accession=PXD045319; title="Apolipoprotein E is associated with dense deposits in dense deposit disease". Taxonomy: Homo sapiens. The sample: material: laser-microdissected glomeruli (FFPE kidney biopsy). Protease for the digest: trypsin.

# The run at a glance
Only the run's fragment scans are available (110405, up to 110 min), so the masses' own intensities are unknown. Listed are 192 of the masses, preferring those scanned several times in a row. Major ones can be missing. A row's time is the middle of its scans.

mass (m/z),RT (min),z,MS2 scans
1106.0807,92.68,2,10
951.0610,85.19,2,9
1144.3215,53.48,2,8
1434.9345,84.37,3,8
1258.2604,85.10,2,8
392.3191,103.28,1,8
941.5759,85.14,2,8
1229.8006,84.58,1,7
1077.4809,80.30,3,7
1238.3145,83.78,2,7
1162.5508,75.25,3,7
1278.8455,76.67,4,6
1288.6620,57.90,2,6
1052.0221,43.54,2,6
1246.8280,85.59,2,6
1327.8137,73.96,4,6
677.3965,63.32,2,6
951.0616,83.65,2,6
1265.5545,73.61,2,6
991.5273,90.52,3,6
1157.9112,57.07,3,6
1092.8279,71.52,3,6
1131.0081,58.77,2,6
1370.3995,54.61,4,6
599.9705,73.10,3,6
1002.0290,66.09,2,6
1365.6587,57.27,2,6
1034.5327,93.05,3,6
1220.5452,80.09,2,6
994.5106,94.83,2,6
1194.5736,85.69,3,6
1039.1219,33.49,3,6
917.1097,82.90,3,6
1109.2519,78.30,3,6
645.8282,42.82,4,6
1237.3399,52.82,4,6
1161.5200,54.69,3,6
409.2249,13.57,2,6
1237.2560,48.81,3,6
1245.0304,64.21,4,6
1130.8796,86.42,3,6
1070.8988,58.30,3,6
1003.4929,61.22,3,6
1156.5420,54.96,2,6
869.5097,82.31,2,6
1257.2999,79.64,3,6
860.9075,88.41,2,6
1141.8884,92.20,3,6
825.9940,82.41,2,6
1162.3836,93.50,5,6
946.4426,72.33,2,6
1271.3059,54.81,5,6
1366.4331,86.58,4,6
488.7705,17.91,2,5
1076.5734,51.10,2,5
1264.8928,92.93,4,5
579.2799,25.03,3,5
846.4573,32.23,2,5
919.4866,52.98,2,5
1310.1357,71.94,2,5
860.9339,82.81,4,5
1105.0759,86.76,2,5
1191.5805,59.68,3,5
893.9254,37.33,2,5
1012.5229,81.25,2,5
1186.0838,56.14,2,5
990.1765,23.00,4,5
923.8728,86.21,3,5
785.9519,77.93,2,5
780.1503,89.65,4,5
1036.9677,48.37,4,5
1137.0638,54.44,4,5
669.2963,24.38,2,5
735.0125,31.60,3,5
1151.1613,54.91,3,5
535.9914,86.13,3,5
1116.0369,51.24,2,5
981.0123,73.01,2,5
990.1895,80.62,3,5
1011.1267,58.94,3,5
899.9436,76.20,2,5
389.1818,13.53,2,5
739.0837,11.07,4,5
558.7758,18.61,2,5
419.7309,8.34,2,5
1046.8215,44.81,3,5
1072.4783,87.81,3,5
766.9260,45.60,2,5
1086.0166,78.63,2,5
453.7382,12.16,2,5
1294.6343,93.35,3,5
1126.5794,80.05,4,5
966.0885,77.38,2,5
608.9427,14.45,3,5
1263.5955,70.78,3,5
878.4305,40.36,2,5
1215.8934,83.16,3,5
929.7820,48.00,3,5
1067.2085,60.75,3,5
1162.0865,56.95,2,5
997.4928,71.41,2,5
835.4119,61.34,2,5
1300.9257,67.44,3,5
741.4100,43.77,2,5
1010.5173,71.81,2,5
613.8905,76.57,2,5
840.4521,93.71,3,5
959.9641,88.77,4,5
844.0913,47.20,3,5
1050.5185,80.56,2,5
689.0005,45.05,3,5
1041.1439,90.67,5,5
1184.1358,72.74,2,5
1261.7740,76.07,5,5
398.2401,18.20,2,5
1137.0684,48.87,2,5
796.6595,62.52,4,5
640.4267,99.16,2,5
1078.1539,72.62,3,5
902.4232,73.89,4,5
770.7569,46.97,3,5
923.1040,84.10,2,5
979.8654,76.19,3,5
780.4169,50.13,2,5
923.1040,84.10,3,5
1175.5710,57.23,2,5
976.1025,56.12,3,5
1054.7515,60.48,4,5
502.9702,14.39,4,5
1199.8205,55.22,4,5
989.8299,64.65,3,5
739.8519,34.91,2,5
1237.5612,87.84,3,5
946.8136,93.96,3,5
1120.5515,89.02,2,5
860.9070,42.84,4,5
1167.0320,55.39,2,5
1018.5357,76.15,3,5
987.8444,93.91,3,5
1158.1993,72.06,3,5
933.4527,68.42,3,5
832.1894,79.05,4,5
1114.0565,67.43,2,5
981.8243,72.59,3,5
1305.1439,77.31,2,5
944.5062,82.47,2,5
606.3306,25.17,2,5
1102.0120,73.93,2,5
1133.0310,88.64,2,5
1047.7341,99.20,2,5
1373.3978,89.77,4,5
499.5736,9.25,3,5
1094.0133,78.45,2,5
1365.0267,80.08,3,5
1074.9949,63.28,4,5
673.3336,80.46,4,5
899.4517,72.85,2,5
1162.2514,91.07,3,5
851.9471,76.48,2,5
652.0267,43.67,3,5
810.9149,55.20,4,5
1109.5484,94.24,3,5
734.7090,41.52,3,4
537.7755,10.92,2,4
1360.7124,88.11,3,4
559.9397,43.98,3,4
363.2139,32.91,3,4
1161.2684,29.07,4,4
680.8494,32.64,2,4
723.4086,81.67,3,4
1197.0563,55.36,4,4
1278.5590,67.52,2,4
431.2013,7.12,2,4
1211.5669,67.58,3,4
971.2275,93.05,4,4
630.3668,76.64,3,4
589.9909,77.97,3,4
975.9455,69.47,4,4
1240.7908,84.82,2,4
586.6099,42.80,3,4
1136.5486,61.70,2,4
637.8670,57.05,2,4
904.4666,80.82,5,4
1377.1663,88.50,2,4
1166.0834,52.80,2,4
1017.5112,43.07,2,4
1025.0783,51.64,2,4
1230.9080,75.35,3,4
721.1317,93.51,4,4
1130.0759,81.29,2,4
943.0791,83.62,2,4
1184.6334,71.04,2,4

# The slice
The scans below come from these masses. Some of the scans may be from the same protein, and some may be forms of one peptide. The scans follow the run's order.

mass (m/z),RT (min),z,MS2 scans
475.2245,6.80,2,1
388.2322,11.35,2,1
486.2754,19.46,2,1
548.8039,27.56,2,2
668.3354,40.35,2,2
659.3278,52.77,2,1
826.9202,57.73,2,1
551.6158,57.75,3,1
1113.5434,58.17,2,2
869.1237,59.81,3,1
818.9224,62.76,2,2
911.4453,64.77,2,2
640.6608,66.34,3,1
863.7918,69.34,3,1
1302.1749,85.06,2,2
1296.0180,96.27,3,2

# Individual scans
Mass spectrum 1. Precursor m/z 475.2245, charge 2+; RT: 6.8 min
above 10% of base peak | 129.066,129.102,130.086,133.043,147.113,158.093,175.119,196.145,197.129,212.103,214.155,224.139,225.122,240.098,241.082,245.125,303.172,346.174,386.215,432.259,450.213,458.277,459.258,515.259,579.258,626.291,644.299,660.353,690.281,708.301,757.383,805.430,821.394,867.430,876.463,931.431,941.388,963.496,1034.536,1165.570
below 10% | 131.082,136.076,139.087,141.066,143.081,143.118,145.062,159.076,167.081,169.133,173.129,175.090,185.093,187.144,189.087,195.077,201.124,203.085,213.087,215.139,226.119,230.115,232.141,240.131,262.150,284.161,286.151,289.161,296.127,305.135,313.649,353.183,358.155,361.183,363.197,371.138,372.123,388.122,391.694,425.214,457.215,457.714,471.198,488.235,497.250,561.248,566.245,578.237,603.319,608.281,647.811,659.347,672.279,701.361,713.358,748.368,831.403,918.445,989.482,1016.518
Best candidate: QIEEM[Oxidation]QR - confident
Protein: Exostosin-2 (EXT2, Q93063)
Peak assignments: 158.09 (y1-NH3); 175.12 (y1); 214.16 (a2); 224.14 (b2-H2O); 225.12 (b2-NH3); 286.15 (y2-NH3); 353.18 (b3-H2O); 386.22 (y3-CH4SO); 450.21 (y3); 515.26 (y4-CH4SO); 561.25 (y4-H2O); 579.26 (y4); 644.30 (y5-CH4SO); 690.28 (y5-H2O); 708.30 (y5); 757.38 (y6-CH4SO); 821.39 (y6)

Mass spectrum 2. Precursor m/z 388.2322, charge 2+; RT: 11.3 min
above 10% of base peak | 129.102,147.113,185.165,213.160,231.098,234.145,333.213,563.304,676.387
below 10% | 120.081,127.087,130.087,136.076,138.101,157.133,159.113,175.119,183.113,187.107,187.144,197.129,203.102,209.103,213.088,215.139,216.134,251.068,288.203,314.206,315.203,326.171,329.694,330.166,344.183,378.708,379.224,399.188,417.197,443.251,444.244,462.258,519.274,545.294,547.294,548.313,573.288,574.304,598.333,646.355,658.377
Best candidate: VITEVSK - confident
Protein: Exostosin-2 (EXT2, Q93063) (or a close relative)
Peak assignments: 129.10 (y1-H2O); 130.09 (y1-NH3); 147.11 (y1); 159.11 (internal-VS-CO); 185.17 (a2); 187.11 (internal-VS); 187.14 (internal-IT-CO); 197.13 (internal-IT-H2O); 203.10 (internal-TE-CO); 213.09 (internal-TE-H2O); 213.16 (b2); 215.14 (internal-IT); 216.13 (y2-H2O); 231.10 (internal-TE); 234.15 (y2); 314.21 (b3); 315.20 (y3-H2O); 326.17 (internal-ITE-H2O); 329.69 (y6-H2O^2); 330.17 (internal-TEV); 333.21 (y3); 344.18 (internal-ITE); 379.22 (parent-H2O^2); 417.20 (internal-TEVS); 443.25 (b4); 444.24 (y4-H2O); 462.26 (y4); 545.29 (y5-H2O); 563.30 (y5); 658.38 (y6-H2O); 676.39 (y6)

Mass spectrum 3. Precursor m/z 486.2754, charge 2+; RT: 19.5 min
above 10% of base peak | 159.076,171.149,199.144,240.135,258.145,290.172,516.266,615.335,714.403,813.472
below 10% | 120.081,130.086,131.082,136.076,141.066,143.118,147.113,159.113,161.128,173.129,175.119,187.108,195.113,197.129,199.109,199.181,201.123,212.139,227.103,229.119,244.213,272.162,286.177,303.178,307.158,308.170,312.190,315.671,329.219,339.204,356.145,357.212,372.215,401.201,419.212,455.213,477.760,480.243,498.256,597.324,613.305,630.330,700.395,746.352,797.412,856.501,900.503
Best candidate: ASVVVPEEK[Methyl] - tentative or ASVVVPEE[Methyl]K - doubtful
Protein: Exostosin-2 (EXT2, Q93063)
Peak assignments for the leading candidate: 131.08 (a2); 141.07 (b2-H2O); 143.12 (y1-H2O); 159.08 (b2); 159.11 (internal-SV-CO); 161.13 (y1); 171.15 (internal-VV-CO); 187.11 (internal-SV); 197.13 (internal-VP); 199.11 (internal-PE-CO); 199.14 (internal-VV); 227.10 (internal-PE); 240.14 (b3-H2O); 258.15 (b3); 272.16 (y2-H2O); 286.18 (internal-SVV); 290.17 (y2); 308.17 (y5^2); 329.22 (a4); 339.20 (b4-H2O); 356.15 (internal-PEE); 357.21 (b4); 401.20 (y3-H2O); 419.21 (y3); 455.21 (internal-VPEE); 477.76 (parent-NH3^2); 498.26 (y4-H2O); 516.27 (y4); 597.32 (y5-H2O); 615.34 (y5); 714.40 (y6); 813.47 (y7); 900.50 (y8)

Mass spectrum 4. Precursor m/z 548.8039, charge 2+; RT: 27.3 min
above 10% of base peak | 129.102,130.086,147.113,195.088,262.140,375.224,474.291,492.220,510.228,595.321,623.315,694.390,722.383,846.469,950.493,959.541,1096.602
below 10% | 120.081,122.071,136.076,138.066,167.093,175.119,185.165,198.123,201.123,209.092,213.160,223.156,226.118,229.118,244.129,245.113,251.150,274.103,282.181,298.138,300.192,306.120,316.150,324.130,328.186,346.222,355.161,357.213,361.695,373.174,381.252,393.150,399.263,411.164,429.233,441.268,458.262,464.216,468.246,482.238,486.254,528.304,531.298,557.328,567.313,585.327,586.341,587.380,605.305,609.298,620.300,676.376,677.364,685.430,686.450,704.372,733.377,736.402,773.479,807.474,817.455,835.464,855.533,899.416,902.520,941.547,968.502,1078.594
Best candidate: HGESVLVLDK - confident
Protein: Exostosin-2 (EXT2, Q93063)
Peak assignments: 129.10 (y1-H2O); 130.09 (y1-NH3); 147.11 (y1); 167.09 (a2); 185.17 (internal-VL-CO); 195.09 (b2); 201.12 (internal-LD-CO); 213.16 (internal-VL); 229.12 (internal-LD); 244.13 (y2-H2O); 245.11 (y2-NH3); 262.14 (y2); 274.10 (internal-GES); 282.18 (internal-SVL-H2O); 298.14 (internal-ESV-H2O); 300.19 (internal-SVL); 306.12 (b3-H2O); 316.15 (internal-ESV); 324.13 (b3); 328.19 (internal-VLD); 357.21 (y3-H2O); 361.70 (b7^2); 373.17 (internal-GESV); 375.22 (y3); 393.15 (b4-H2O); 399.26 (internal-SVLV); 411.16 (b4); 429.23 (internal-ESVL); 441.27 (internal-LVLD); 474.29 (y4); 482.24 (a5); 492.22 (b5-H2O); 510.23 (b5); 587.38 (y5); 595.32 (a6); 605.31 (b6-H2O); 623.32 (b6); 686.45 (y6); 694.39 (a7); 704.37 (b7-H2O); 722.38 (b7); 773.48 (y7); 807.47 (a8); 817.46 (b8-H2O); 835.46 (b8); 902.52 (y8); 950.49 (b9); 959.54 (y9); 1096.60 (parent)

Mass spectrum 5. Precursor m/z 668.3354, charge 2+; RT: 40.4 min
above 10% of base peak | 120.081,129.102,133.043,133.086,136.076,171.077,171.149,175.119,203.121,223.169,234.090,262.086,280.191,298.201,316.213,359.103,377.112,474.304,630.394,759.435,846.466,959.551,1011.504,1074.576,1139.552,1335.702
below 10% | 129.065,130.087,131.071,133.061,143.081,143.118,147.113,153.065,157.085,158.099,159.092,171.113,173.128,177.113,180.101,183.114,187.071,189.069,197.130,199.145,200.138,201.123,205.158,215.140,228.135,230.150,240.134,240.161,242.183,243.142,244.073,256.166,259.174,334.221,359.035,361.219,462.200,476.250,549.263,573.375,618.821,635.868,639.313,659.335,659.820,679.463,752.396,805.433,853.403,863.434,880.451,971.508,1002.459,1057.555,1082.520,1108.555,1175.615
Best candidate: C[Carbamidomethyl]TN[Deamidated]LSEGVLSVR - confident
Protein: Exostosin-2 (EXT2, Q93063)
Peak assignments: 133.04 (a1); 173.13 (internal-LS-CO); 175.12 (y1); 183.11 (internal-LS-H2O); 187.07 (internal-EG); 201.12 (internal-LS); 234.09 (a2); 244.07 (b2-H2O); 262.09 (b2); 359.10 (b3-H2O); 361.22 (y3); 377.11 (b3); 474.30 (y4); 573.38 (y5); 630.39 (y6); 659.82 (parent-NH3^2); 759.44 (y7); 846.47 (y8); 959.55 (y9); 1057.56 (y10-NH3); 1074.58 (y10); 1175.62 (y11)

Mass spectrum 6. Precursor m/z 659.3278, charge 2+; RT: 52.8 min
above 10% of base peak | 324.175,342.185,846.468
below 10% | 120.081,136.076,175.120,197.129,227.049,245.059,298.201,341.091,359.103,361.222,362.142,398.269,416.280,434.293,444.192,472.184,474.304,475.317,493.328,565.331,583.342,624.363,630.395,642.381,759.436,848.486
Against scan 5, the neutral mass is about 18.02 Da lighter. The peaks in common include scan 5's y1, y3, y4, y6, y7 and y8. Shifted by that mass: that scan's b3 to 359.10.
Best candidate: C[Pyro-carbamidomethyl]TNLSEGVLSVR - leaning
Protein: Exostosin-2 (EXT2, Q93063), if the peptide is right
Peak assignments: 175.12 (y1); 227.05 (b2-H2O); 245.06 (b2); 341.09 (b3-H2O); 359.10 (b3); 361.22 (y3); 444.19 (a4); 472.18 (b4); 474.30 (y4); 630.40 (y6); 759.44 (y7); 846.47 (y8)

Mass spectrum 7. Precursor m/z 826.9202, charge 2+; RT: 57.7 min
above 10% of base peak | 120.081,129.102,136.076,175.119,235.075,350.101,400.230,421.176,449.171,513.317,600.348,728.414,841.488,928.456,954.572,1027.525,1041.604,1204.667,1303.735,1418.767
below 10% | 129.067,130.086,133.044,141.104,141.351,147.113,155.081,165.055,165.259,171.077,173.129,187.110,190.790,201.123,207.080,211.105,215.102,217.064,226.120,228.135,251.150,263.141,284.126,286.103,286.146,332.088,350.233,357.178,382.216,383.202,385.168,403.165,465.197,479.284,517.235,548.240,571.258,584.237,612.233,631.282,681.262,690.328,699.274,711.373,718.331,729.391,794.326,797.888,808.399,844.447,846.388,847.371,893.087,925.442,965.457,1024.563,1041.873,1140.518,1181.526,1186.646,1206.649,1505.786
Best candidate: M[Oxidation]SDVYSILQSIPQR - confident
Protein: Exostosin-2 (EXT2, Q93063)
Peak assignments: 136.08 (imm. Y); 171.08 (b2-CH4SO); 173.13 (internal-SI-CO); 175.12 (y1); 201.12 (internal-SI); 207.08 (a2); 215.10 (internal-DV); 217.06 (b2-H2O); 226.12 (internal-PQ); 235.08 (b2); 263.14 (internal-VY); 286.10 (b3-CH4SO); 332.09 (b3-H2O); 350.10 (b3); 382.22 (y3-H2O); 383.20 (y3-NH3); 400.23 (y3); 421.18 (a4); 449.17 (b4); 465.20 (internal-SDVY); 513.32 (y4); 584.24 (a5); 600.35 (y5); 612.23 (b5); 711.37 (y6-NH3); 841.49 (y7); 925.44 (b8); 954.57 (y8); 1041.60 (y9); 1140.52 (b10); 1186.65 (y10-H2O); 1204.67 (y10); 1303.74 (y11); 1418.77 (y12); 1505.79 (y13)

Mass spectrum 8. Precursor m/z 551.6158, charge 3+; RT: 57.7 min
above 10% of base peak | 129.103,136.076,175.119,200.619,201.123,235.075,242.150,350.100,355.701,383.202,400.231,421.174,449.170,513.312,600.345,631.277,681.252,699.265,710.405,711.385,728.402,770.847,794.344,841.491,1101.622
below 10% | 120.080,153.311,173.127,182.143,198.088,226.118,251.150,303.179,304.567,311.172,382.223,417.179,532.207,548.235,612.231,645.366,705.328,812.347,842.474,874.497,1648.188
The same neutral mass as scan 7, in a different charge state and at about the same time. The peaks in common include scan 7's b3, b4, b5, y1, y3, y4, y5 and y7.
Best candidate: M[Oxidation]SDVYSILQSIPQR - confident
Protein: Exostosin-2 (EXT2, Q93063)
Peak assignments: 136.08 (imm. Y); 173.13 (internal-SI-CO); 175.12 (y1); 200.62 (y3^2); 201.12 (internal-SI); 226.12 (internal-PQ); 235.08 (b2); 242.15 (internal-LQ); 303.18 (y2); 350.10 (b3); 355.70 (y6-H2O^2); 383.20 (y3-NH3); 400.23 (y3); 421.17 (a4); 449.17 (b4); 513.31 (y4); 548.24 (b5-CH4SO); 600.35 (y5); 612.23 (b5); 681.25 (b6-H2O); 699.27 (b6); 711.39 (y6-NH3); 728.40 (y6); 794.34 (b7-H2O); 812.35 (b7); 841.49 (y7)

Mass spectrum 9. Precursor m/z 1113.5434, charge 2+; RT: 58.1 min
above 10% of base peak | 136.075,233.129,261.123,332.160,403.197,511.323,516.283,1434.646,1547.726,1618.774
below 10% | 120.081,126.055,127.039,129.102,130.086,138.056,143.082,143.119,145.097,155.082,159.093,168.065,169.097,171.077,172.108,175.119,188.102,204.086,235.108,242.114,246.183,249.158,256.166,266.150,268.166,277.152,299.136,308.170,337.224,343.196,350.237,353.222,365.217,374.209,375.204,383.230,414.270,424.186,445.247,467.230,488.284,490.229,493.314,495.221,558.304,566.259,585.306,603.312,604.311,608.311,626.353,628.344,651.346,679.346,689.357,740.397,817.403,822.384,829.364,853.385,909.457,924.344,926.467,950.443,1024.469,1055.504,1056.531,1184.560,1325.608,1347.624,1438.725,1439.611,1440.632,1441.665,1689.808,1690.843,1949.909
Best candidate: IYPYAAISYEEWNDPPAVK - confident
Protein: Exostosin-2 (EXT2, Q93063)
Peak assignments: 129.10 (y1-H2O); 130.09 (y1-NH3); 136.08 (imm. Y); 143.08 (internal-AA); 159.09 (imm. W); 169.10 (internal-PA); 233.13 (internal-YP-CO); 235.11 (internal-YA); 246.18 (y2); 249.16 (a2); 256.17 (internal-AAI); 261.12 (internal-YP); 266.15 (internal-PPA); 268.17 (internal-PAV); 277.15 (b2); 332.16 (internal-PYA); 343.20 (internal-AAIS); 365.22 (internal-PPAV); 374.21 (b3); 403.20 (internal-PYAA); 414.27 (y4); 424.19 (internal-YPY); 495.22 (internal-YPYA); 511.32 (y5); 516.28 (internal-PYAAI); 603.31 (internal-PYAAIS); 608.31 (b5); 626.35 (y6); 651.35 (a6); 679.35 (b6); 740.40 (y7); 909.46 (y8-NH3); 926.47 (y8); 1055.50 (y9); 1184.56 (y10); 1347.62 (y11); 1434.65 (y12); 1547.73 (y13); 1618.77 (y14); 1689.81 (y15); 1949.91 (y17)

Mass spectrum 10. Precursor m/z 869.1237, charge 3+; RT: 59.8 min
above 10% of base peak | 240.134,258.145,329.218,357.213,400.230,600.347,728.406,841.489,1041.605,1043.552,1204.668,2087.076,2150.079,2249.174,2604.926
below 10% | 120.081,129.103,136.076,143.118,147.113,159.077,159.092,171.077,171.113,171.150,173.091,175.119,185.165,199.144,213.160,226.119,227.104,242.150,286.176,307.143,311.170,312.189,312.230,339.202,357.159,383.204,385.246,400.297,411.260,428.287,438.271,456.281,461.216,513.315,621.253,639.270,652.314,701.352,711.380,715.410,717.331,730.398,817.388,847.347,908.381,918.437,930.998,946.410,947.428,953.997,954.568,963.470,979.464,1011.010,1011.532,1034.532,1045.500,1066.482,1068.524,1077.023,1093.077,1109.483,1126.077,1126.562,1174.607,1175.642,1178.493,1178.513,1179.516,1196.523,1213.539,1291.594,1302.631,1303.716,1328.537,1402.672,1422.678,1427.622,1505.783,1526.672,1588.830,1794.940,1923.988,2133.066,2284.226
Against scan 7, this peptide measures about 952.52 Da heavier. The peaks in common include scan 7's y3, y4, y5, y7, y8, y9, y10 and y13. Moved by the same mass: scan 7's b3 to 1302.63 (b12 here).
Best candidate: ASVVVPEEK[Methyl]M[Oxidation]SDVYSILQSIPQR - leaning or ASVVVPEEKM[Oxidation]SD[Methyl]VYSILQSIPQR - doubtful
Protein: Exostosin-2 (EXT2, Q93063), if the peptide is right
Peak assignments for the leading candidate: 136.08 (imm. Y); 159.08 (b2); 171.15 (internal-VV-CO); 175.12 (y1); 199.14 (internal-VV); 226.12 (internal-PQ); 227.10 (internal-PE); 240.13 (b3-H2O); 242.15 (internal-LQ); 258.15 (b3); 286.18 (internal-SVV); 329.22 (a4); 339.20 (b4-H2O); 357.21 (b4); 383.20 (y3-NH3); 385.25 (internal-SVVV); 400.23 (y3); 428.29 (a5); 438.27 (b5-H2O); 456.28 (b5); 513.32 (y4); 600.35 (y5); 701.35 (b13^2); 711.38 (y6-NH3); 728.41 (y6); 817.39 (b15-H2O^2); 841.49 (y7); 954.57 (y8); 1041.61 (y9); 1174.61 (y20^2); 1204.67 (y10); 1302.63 (b12); 1505.78 (y13); 1588.83 (y14-CH4SO); 1794.94 (y15); 1923.99 (y16); 2133.07 (y18-NH3); 2150.08 (y18); 2284.23 (y20-CH4SO)

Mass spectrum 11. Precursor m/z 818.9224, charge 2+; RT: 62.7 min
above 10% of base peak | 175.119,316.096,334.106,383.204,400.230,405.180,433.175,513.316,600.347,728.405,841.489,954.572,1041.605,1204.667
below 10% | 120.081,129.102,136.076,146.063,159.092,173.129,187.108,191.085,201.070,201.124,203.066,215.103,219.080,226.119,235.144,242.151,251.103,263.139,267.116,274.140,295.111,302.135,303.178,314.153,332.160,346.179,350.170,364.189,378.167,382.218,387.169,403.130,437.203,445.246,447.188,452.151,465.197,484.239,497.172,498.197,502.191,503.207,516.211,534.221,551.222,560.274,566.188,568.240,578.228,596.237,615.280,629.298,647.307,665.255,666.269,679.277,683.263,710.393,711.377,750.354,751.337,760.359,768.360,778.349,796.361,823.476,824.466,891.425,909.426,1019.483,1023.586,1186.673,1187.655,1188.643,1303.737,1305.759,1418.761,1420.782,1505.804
Relative to scan 8, this peptide measures about 16.00 Da lighter. Shared peaks include scan 8's y1, y2, y3, y4, y5, y6 and y7. Moved by the same mass: scan 8's b2 to 219.08, b3 to 334.11, b4 to 433.18, b5 to 596.24, b7 to 796.36.
Best candidate: MSDVYSILQSIPQR - confident
Protein: Exostosin-2 (EXT2, Q93063)
Peak assignments: 136.08 (imm. Y); 173.13 (internal-SI-CO); 175.12 (y1); 187.11 (internal-DV-CO); 191.09 (a2); 201.07 (b2-H2O); 201.12 (internal-SI); 203.07 (internal-SD); 215.10 (internal-DV); 219.08 (b2); 226.12 (internal-PQ); 235.14 (internal-VY-CO); 242.15 (internal-LQ); 251.10 (internal-YS); 263.14 (internal-VY); 302.14 (internal-SDV); 303.18 (y2); 316.10 (b3-H2O); 332.16 (internal-VYS-H2O); 334.11 (b3); 346.18 (internal-YSI-H2O); 350.17 (internal-VYS); 364.19 (internal-YSI); 378.17 (internal-DVY); 382.22 (y3-H2O); 383.20 (y3-NH3); 400.23 (y3); 405.18 (a4); 433.18 (b4); 465.20 (internal-SDVY); 513.32 (y4); 568.24 (a5); 578.23 (b5-H2O); 596.24 (b5); 600.35 (y5); 665.26 (b6-H2O); 710.39 (y6-H2O); 711.38 (y6-NH3); 728.41 (y6); 768.36 (a7); 778.35 (b7-H2O); 796.36 (b7); 823.48 (y7-H2O); 824.47 (y7-NH3); 841.49 (y7); 891.43 (b8-H2O); 954.57 (y8); 1019.48 (b9-H2O); 1023.59 (y9-H2O); 1041.61 (y9); 1204.67 (y10); 1303.74 (y11); 1418.76 (y12); 1505.80 (y13)

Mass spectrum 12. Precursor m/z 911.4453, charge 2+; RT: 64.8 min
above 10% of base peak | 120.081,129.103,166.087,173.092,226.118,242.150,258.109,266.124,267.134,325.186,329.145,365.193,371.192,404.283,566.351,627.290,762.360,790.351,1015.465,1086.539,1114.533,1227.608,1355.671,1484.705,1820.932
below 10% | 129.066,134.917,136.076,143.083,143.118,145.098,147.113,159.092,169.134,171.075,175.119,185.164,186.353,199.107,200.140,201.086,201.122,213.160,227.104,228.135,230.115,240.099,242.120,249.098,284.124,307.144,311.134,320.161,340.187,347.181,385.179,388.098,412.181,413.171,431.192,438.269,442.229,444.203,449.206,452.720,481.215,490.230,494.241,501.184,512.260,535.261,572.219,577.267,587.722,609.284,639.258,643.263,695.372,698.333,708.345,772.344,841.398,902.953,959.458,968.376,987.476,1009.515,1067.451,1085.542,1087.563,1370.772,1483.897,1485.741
Best candidate: HQVFDYPQVLQEATF - confident
Protein: Exostosin-2 (EXT2, Q93063)
Peak assignments: 120.08 (imm. F); 136.08 (imm. Y); 145.10 (internal-AT-CO); 166.09 (y1); 173.09 (internal-AT); 185.16 (internal-VL-CO); 200.14 (internal-QV-CO); 201.09 (internal-EA); 213.16 (internal-VL); 226.12 (internal-PQ); 228.14 (internal-QV); 230.12 (internal-QE-CO); 240.10 (internal-QE-H2O); 242.15 (internal-LQ); 249.10 (b2-NH3); 258.11 (internal-QE); 266.12 (b2); 267.13 (y2); 311.13 (internal-QEA-H2O); 320.16 (y3-H2O); 325.19 (internal-PQV); 329.15 (internal-QEA); 347.18 (b3-H2O); 365.19 (b3); 371.19 (internal-LQE); 438.27 (internal-PQVL); 442.23 (internal-LQEA); 444.20 (b7^2); 449.21 (y4-H2O); 490.23 (internal-QVFD); 512.26 (b4); 577.27 (y5-H2O); 609.28 (b5-H2O); 627.29 (b5); 695.37 (internal-PQVLQE); 708.35 (y6); 762.36 (a6); 772.34 (b6-H2O); 790.35 (b6); 1015.47 (b8); 1086.54 (a9); 1114.53 (b9); 1227.61 (b10); 1355.67 (b11); 1484.71 (b12)

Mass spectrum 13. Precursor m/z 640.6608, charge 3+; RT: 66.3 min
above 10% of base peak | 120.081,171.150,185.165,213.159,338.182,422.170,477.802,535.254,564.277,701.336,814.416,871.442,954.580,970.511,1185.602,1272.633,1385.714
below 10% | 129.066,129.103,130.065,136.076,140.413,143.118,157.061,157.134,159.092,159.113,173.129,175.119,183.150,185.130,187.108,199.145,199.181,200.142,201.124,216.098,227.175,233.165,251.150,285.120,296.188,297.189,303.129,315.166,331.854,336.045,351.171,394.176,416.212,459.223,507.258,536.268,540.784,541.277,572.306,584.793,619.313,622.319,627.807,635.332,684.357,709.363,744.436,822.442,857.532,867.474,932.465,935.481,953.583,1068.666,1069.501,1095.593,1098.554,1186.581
Best candidate: [Gln->pyro-Glu]-QYFLLSSQVGLHPEYR - confident
Protein: Exostosin-2 (EXT2, Q93063)
Peak assignments: 120.08 (imm. F); 136.08 (imm. Y); 173.13 (internal-LS-CO); 175.12 (y1); 199.18 (internal-LL-CO); 201.12 (internal-LS); 216.10 (internal-SQ); 227.18 (internal-LL); 251.15 (internal-LH); 285.12 (internal-SSQ-H2O); 303.13 (internal-SSQ); 315.17 (internal-SQV); 338.18 (y2); 351.17 (y5^2); 394.18 (a3); 416.21 (internal-LSSQ); 422.17 (b3); 507.26 (a4); 535.25 (b4); 540.78 (y9-H2O^2); 541.28 (y9-NH3^2); 564.28 (y4); 584.79 (y10-NH3^2); 684.36 (y12-H2O^2); 701.34 (y5); 814.42 (y6); 871.44 (y7); 970.51 (y8); 1185.60 (y10); 1272.63 (y11); 1385.71 (y12)

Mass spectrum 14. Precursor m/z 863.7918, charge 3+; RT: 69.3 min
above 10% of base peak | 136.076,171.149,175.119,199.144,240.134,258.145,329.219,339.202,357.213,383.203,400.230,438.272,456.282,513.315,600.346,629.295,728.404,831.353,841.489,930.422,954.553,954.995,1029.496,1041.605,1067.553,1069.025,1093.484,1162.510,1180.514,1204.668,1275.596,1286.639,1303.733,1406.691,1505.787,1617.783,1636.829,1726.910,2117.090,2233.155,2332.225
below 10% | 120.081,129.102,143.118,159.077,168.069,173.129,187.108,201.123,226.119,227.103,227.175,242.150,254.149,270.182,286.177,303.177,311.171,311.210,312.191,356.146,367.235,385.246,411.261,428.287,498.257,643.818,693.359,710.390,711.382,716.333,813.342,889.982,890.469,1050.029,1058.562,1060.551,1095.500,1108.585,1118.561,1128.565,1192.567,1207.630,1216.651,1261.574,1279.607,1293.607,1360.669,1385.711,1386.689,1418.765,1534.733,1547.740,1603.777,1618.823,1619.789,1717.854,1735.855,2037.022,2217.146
Compared with scan 11, the neutral mass is about 952.52 Da heavier. Recurring here: scan 11's y5, y6, y7, y9, y10, y11, y12 and y13. Moved by the same mass: that scan's b3 to 1286.64 (b12 here).
Best candidate: ASVVVPEEK[Methyl]MSDVYSILQSIPQR - fairly confident
Protein: Exostosin-2 (EXT2, Q93063)
Peak assignments: 136.08 (imm. Y); 159.08 (b2); 171.15 (internal-VV-CO); 173.13 (internal-SI-CO); 175.12 (y1); 187.11 (internal-SV); 199.14 (internal-VV); 201.12 (internal-SI); 226.12 (internal-PQ); 227.10 (internal-PE); 227.18 (internal-IL); 240.13 (b3-H2O); 242.15 (internal-LQ); 258.15 (b3); 286.18 (internal-SVV); 303.18 (y2); 329.22 (a4); 339.20 (b4-H2O); 356.15 (internal-PEE); 357.21 (b4); 383.20 (y3-NH3); 385.25 (internal-SVVV); 400.23 (y3); 428.29 (a5); 438.27 (b5-H2O); 456.28 (b5); 498.26 (internal-PEEK[Methyl]); 513.32 (y4); 600.35 (y5); 629.30 (internal-PEEK[Methyl]M); 643.82 (b12^2); 693.36 (b13^2); 710.39 (y6-H2O); 711.38 (y6-NH3); 716.33 (internal-PEEK[Methyl]MS); 728.40 (y6); 841.49 (y7); 889.98 (y15^2); 1041.61 (y9); 1067.55 (y18^2); 1204.67 (y10); 1207.63 (y21-NH3^2); 1286.64 (b12); 1303.73 (y11); 1418.77 (y12); 1505.79 (y13); 1617.78 (b15-H2O); 1618.82 (y14-H2O); 1636.83 (y14); 2037.02 (y17); 2233.16 (y19); 2332.23 (y20)

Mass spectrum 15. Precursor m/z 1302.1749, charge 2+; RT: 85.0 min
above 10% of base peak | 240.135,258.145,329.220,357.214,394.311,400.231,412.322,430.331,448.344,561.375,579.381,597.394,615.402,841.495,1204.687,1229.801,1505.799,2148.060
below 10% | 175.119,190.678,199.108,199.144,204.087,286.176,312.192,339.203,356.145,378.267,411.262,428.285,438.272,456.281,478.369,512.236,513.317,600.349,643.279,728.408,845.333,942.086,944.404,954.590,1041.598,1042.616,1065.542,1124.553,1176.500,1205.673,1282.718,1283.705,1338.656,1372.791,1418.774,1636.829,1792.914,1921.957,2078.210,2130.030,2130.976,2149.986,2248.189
Against scan 14, this peptide measures about 13.98 Da heavier. The peaks in common include scan 14's y5, y6, y7, y9, y10, y12, y13 and y14.
Best candidate: ASVVVPEEK[Formyl]MSDVYSILQSIPQR - fairly confident
Protein: Exostosin-2 (EXT2, Q93063)
Peak assignments: 175.12 (y1); 199.14 (internal-VV); 240.14 (b3-H2O); 258.15 (b3); 286.18 (internal-SVV); 329.22 (a4); 339.20 (b4-H2O); 356.15 (internal-PEE); 357.21 (b4); 400.23 (y3); 428.29 (a5); 438.27 (b5-H2O); 456.28 (b5); 512.24 (internal-PEEK[Formyl]); 513.32 (y4); 600.35 (y5); 643.28 (internal-PEEK[Formyl]M); 728.41 (y6); 841.50 (y7); 954.59 (y8); 1041.60 (y9); 1065.54 (y18-H2O^2); 1204.69 (y10); 1418.77 (y12); 1505.80 (y13); 1636.83 (y14); 1792.91 (y15); 1921.96 (y16); 2130.03 (y18-H2O); 2148.06 (y18)

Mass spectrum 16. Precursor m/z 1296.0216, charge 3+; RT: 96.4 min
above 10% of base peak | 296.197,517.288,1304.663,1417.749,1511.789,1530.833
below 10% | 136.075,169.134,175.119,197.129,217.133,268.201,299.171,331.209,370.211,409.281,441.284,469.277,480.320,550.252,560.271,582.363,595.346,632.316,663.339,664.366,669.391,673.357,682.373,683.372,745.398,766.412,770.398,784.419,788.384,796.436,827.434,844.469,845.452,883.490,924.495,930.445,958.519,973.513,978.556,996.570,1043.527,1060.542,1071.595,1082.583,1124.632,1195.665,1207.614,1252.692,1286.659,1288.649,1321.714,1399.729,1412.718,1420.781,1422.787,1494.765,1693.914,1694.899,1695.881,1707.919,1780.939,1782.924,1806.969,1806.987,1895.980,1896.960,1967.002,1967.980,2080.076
Best candidate: LGQAVLSDVLQAGC[Carbamidomethyl]VPVVIADSYILPFSEVLDWK[Formyl]R - fairly confident
Protein: Exostosin-2 (EXT2, Q93063)
Peak assignments: 136.08 (imm. Y); 169.13 (internal-VP-CO); 175.12 (y1); 197.13 (internal-VP); 296.20 (internal-VPV); 299.17 (b3); 331.21 (y2); 370.21 (b4); 409.28 (internal-PVVI); 441.28 (a5); 469.28 (b5); 480.32 (internal-PVVIA); 517.29 (y3); 560.27 (internal-PFSEV); 582.36 (b6); 595.35 (internal-PVVIAD); 632.32 (y4); 669.39 (b7); 673.36 (internal-PFSEVL); 745.40 (y5); 766.41 (b8-H2O); 784.42 (b8); 827.43 (y6-NH3); 844.47 (y6); 883.49 (b9); 973.51 (y7); 978.56 (b10-H2O); 996.57 (b10); 1043.53 (y8-NH3); 1060.54 (y8); 1124.63 (b11); 1195.67 (b12); 1207.61 (y9); 1252.69 (b13); 1286.66 (y10-H2O); 1304.66 (y10); 1399.73 (y11-H2O); 1412.72 (b14); 1417.75 (y11); 1494.77 (b15-NH3); 1511.79 (b15); 1530.83 (y12); 1693.91 (y13); 1707.92 (b17); 1780.94 (y14); 1806.99 (b18); 1967.00 (y16); 2080.08 (y17)

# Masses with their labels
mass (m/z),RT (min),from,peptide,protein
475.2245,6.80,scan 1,QIEEM[Oxidation]QR,EXT2
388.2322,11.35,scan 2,VITEVSK,EXT2 (or a close relative)
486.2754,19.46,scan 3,ASVVVPEEK[Methyl] (site uncertain),EXT2
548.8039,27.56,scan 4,HGESVLVLDK,EXT2
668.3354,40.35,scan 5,C[Carbamidomethyl]TN[Deamidated]LSEGVLSVR,EXT2
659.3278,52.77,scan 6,C[Pyro-carbamidomethyl]TNLSEGVLSVR (uncertain),"EXT2, if the peptide is right"
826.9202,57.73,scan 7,M[Oxidation]SDVYSILQSIPQR,EXT2
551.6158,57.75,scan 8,M[Oxidation]SDVYSILQSIPQR,EXT2
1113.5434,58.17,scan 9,IYPYAAISYEEWNDPPAVK,EXT2
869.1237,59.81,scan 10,ASVVVPEEK[Methyl]M[Oxidation]SDVYSILQSIPQR (uncertain),"EXT2, if the peptide is right"
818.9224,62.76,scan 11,MSDVYSILQSIPQR,EXT2
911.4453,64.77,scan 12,HQVFDYPQVLQEATF,EXT2
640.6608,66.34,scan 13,[Gln->pyro-Glu]-QYFLLSSQVGLHPEYR,EXT2
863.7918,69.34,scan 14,ASVVVPEEK[Methyl]MSDVYSILQSIPQR,EXT2
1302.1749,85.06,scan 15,ASVVVPEEK[Formyl]MSDVYSILQSIPQR,EXT2
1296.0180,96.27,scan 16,LGQAVLSDVLQAGC[Carbamidomethyl]VPVVIADSYILPFSEVLDWK[Formyl]R,EXT2

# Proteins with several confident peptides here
- Scans 1, 2, 3, 4, 5, 7, 8, 9, 11, 12, 13, 14, 15 and 16: 11 peptides of Exostosin-2 (EXT2, Q93063). These scans cover residues 251-266, 276-297, 303-317, 326-390, 418-436 and 472-478 of its 718 residues. 1 of the peptides could also come from a close relative. Scans 6 and 10 may belong here too.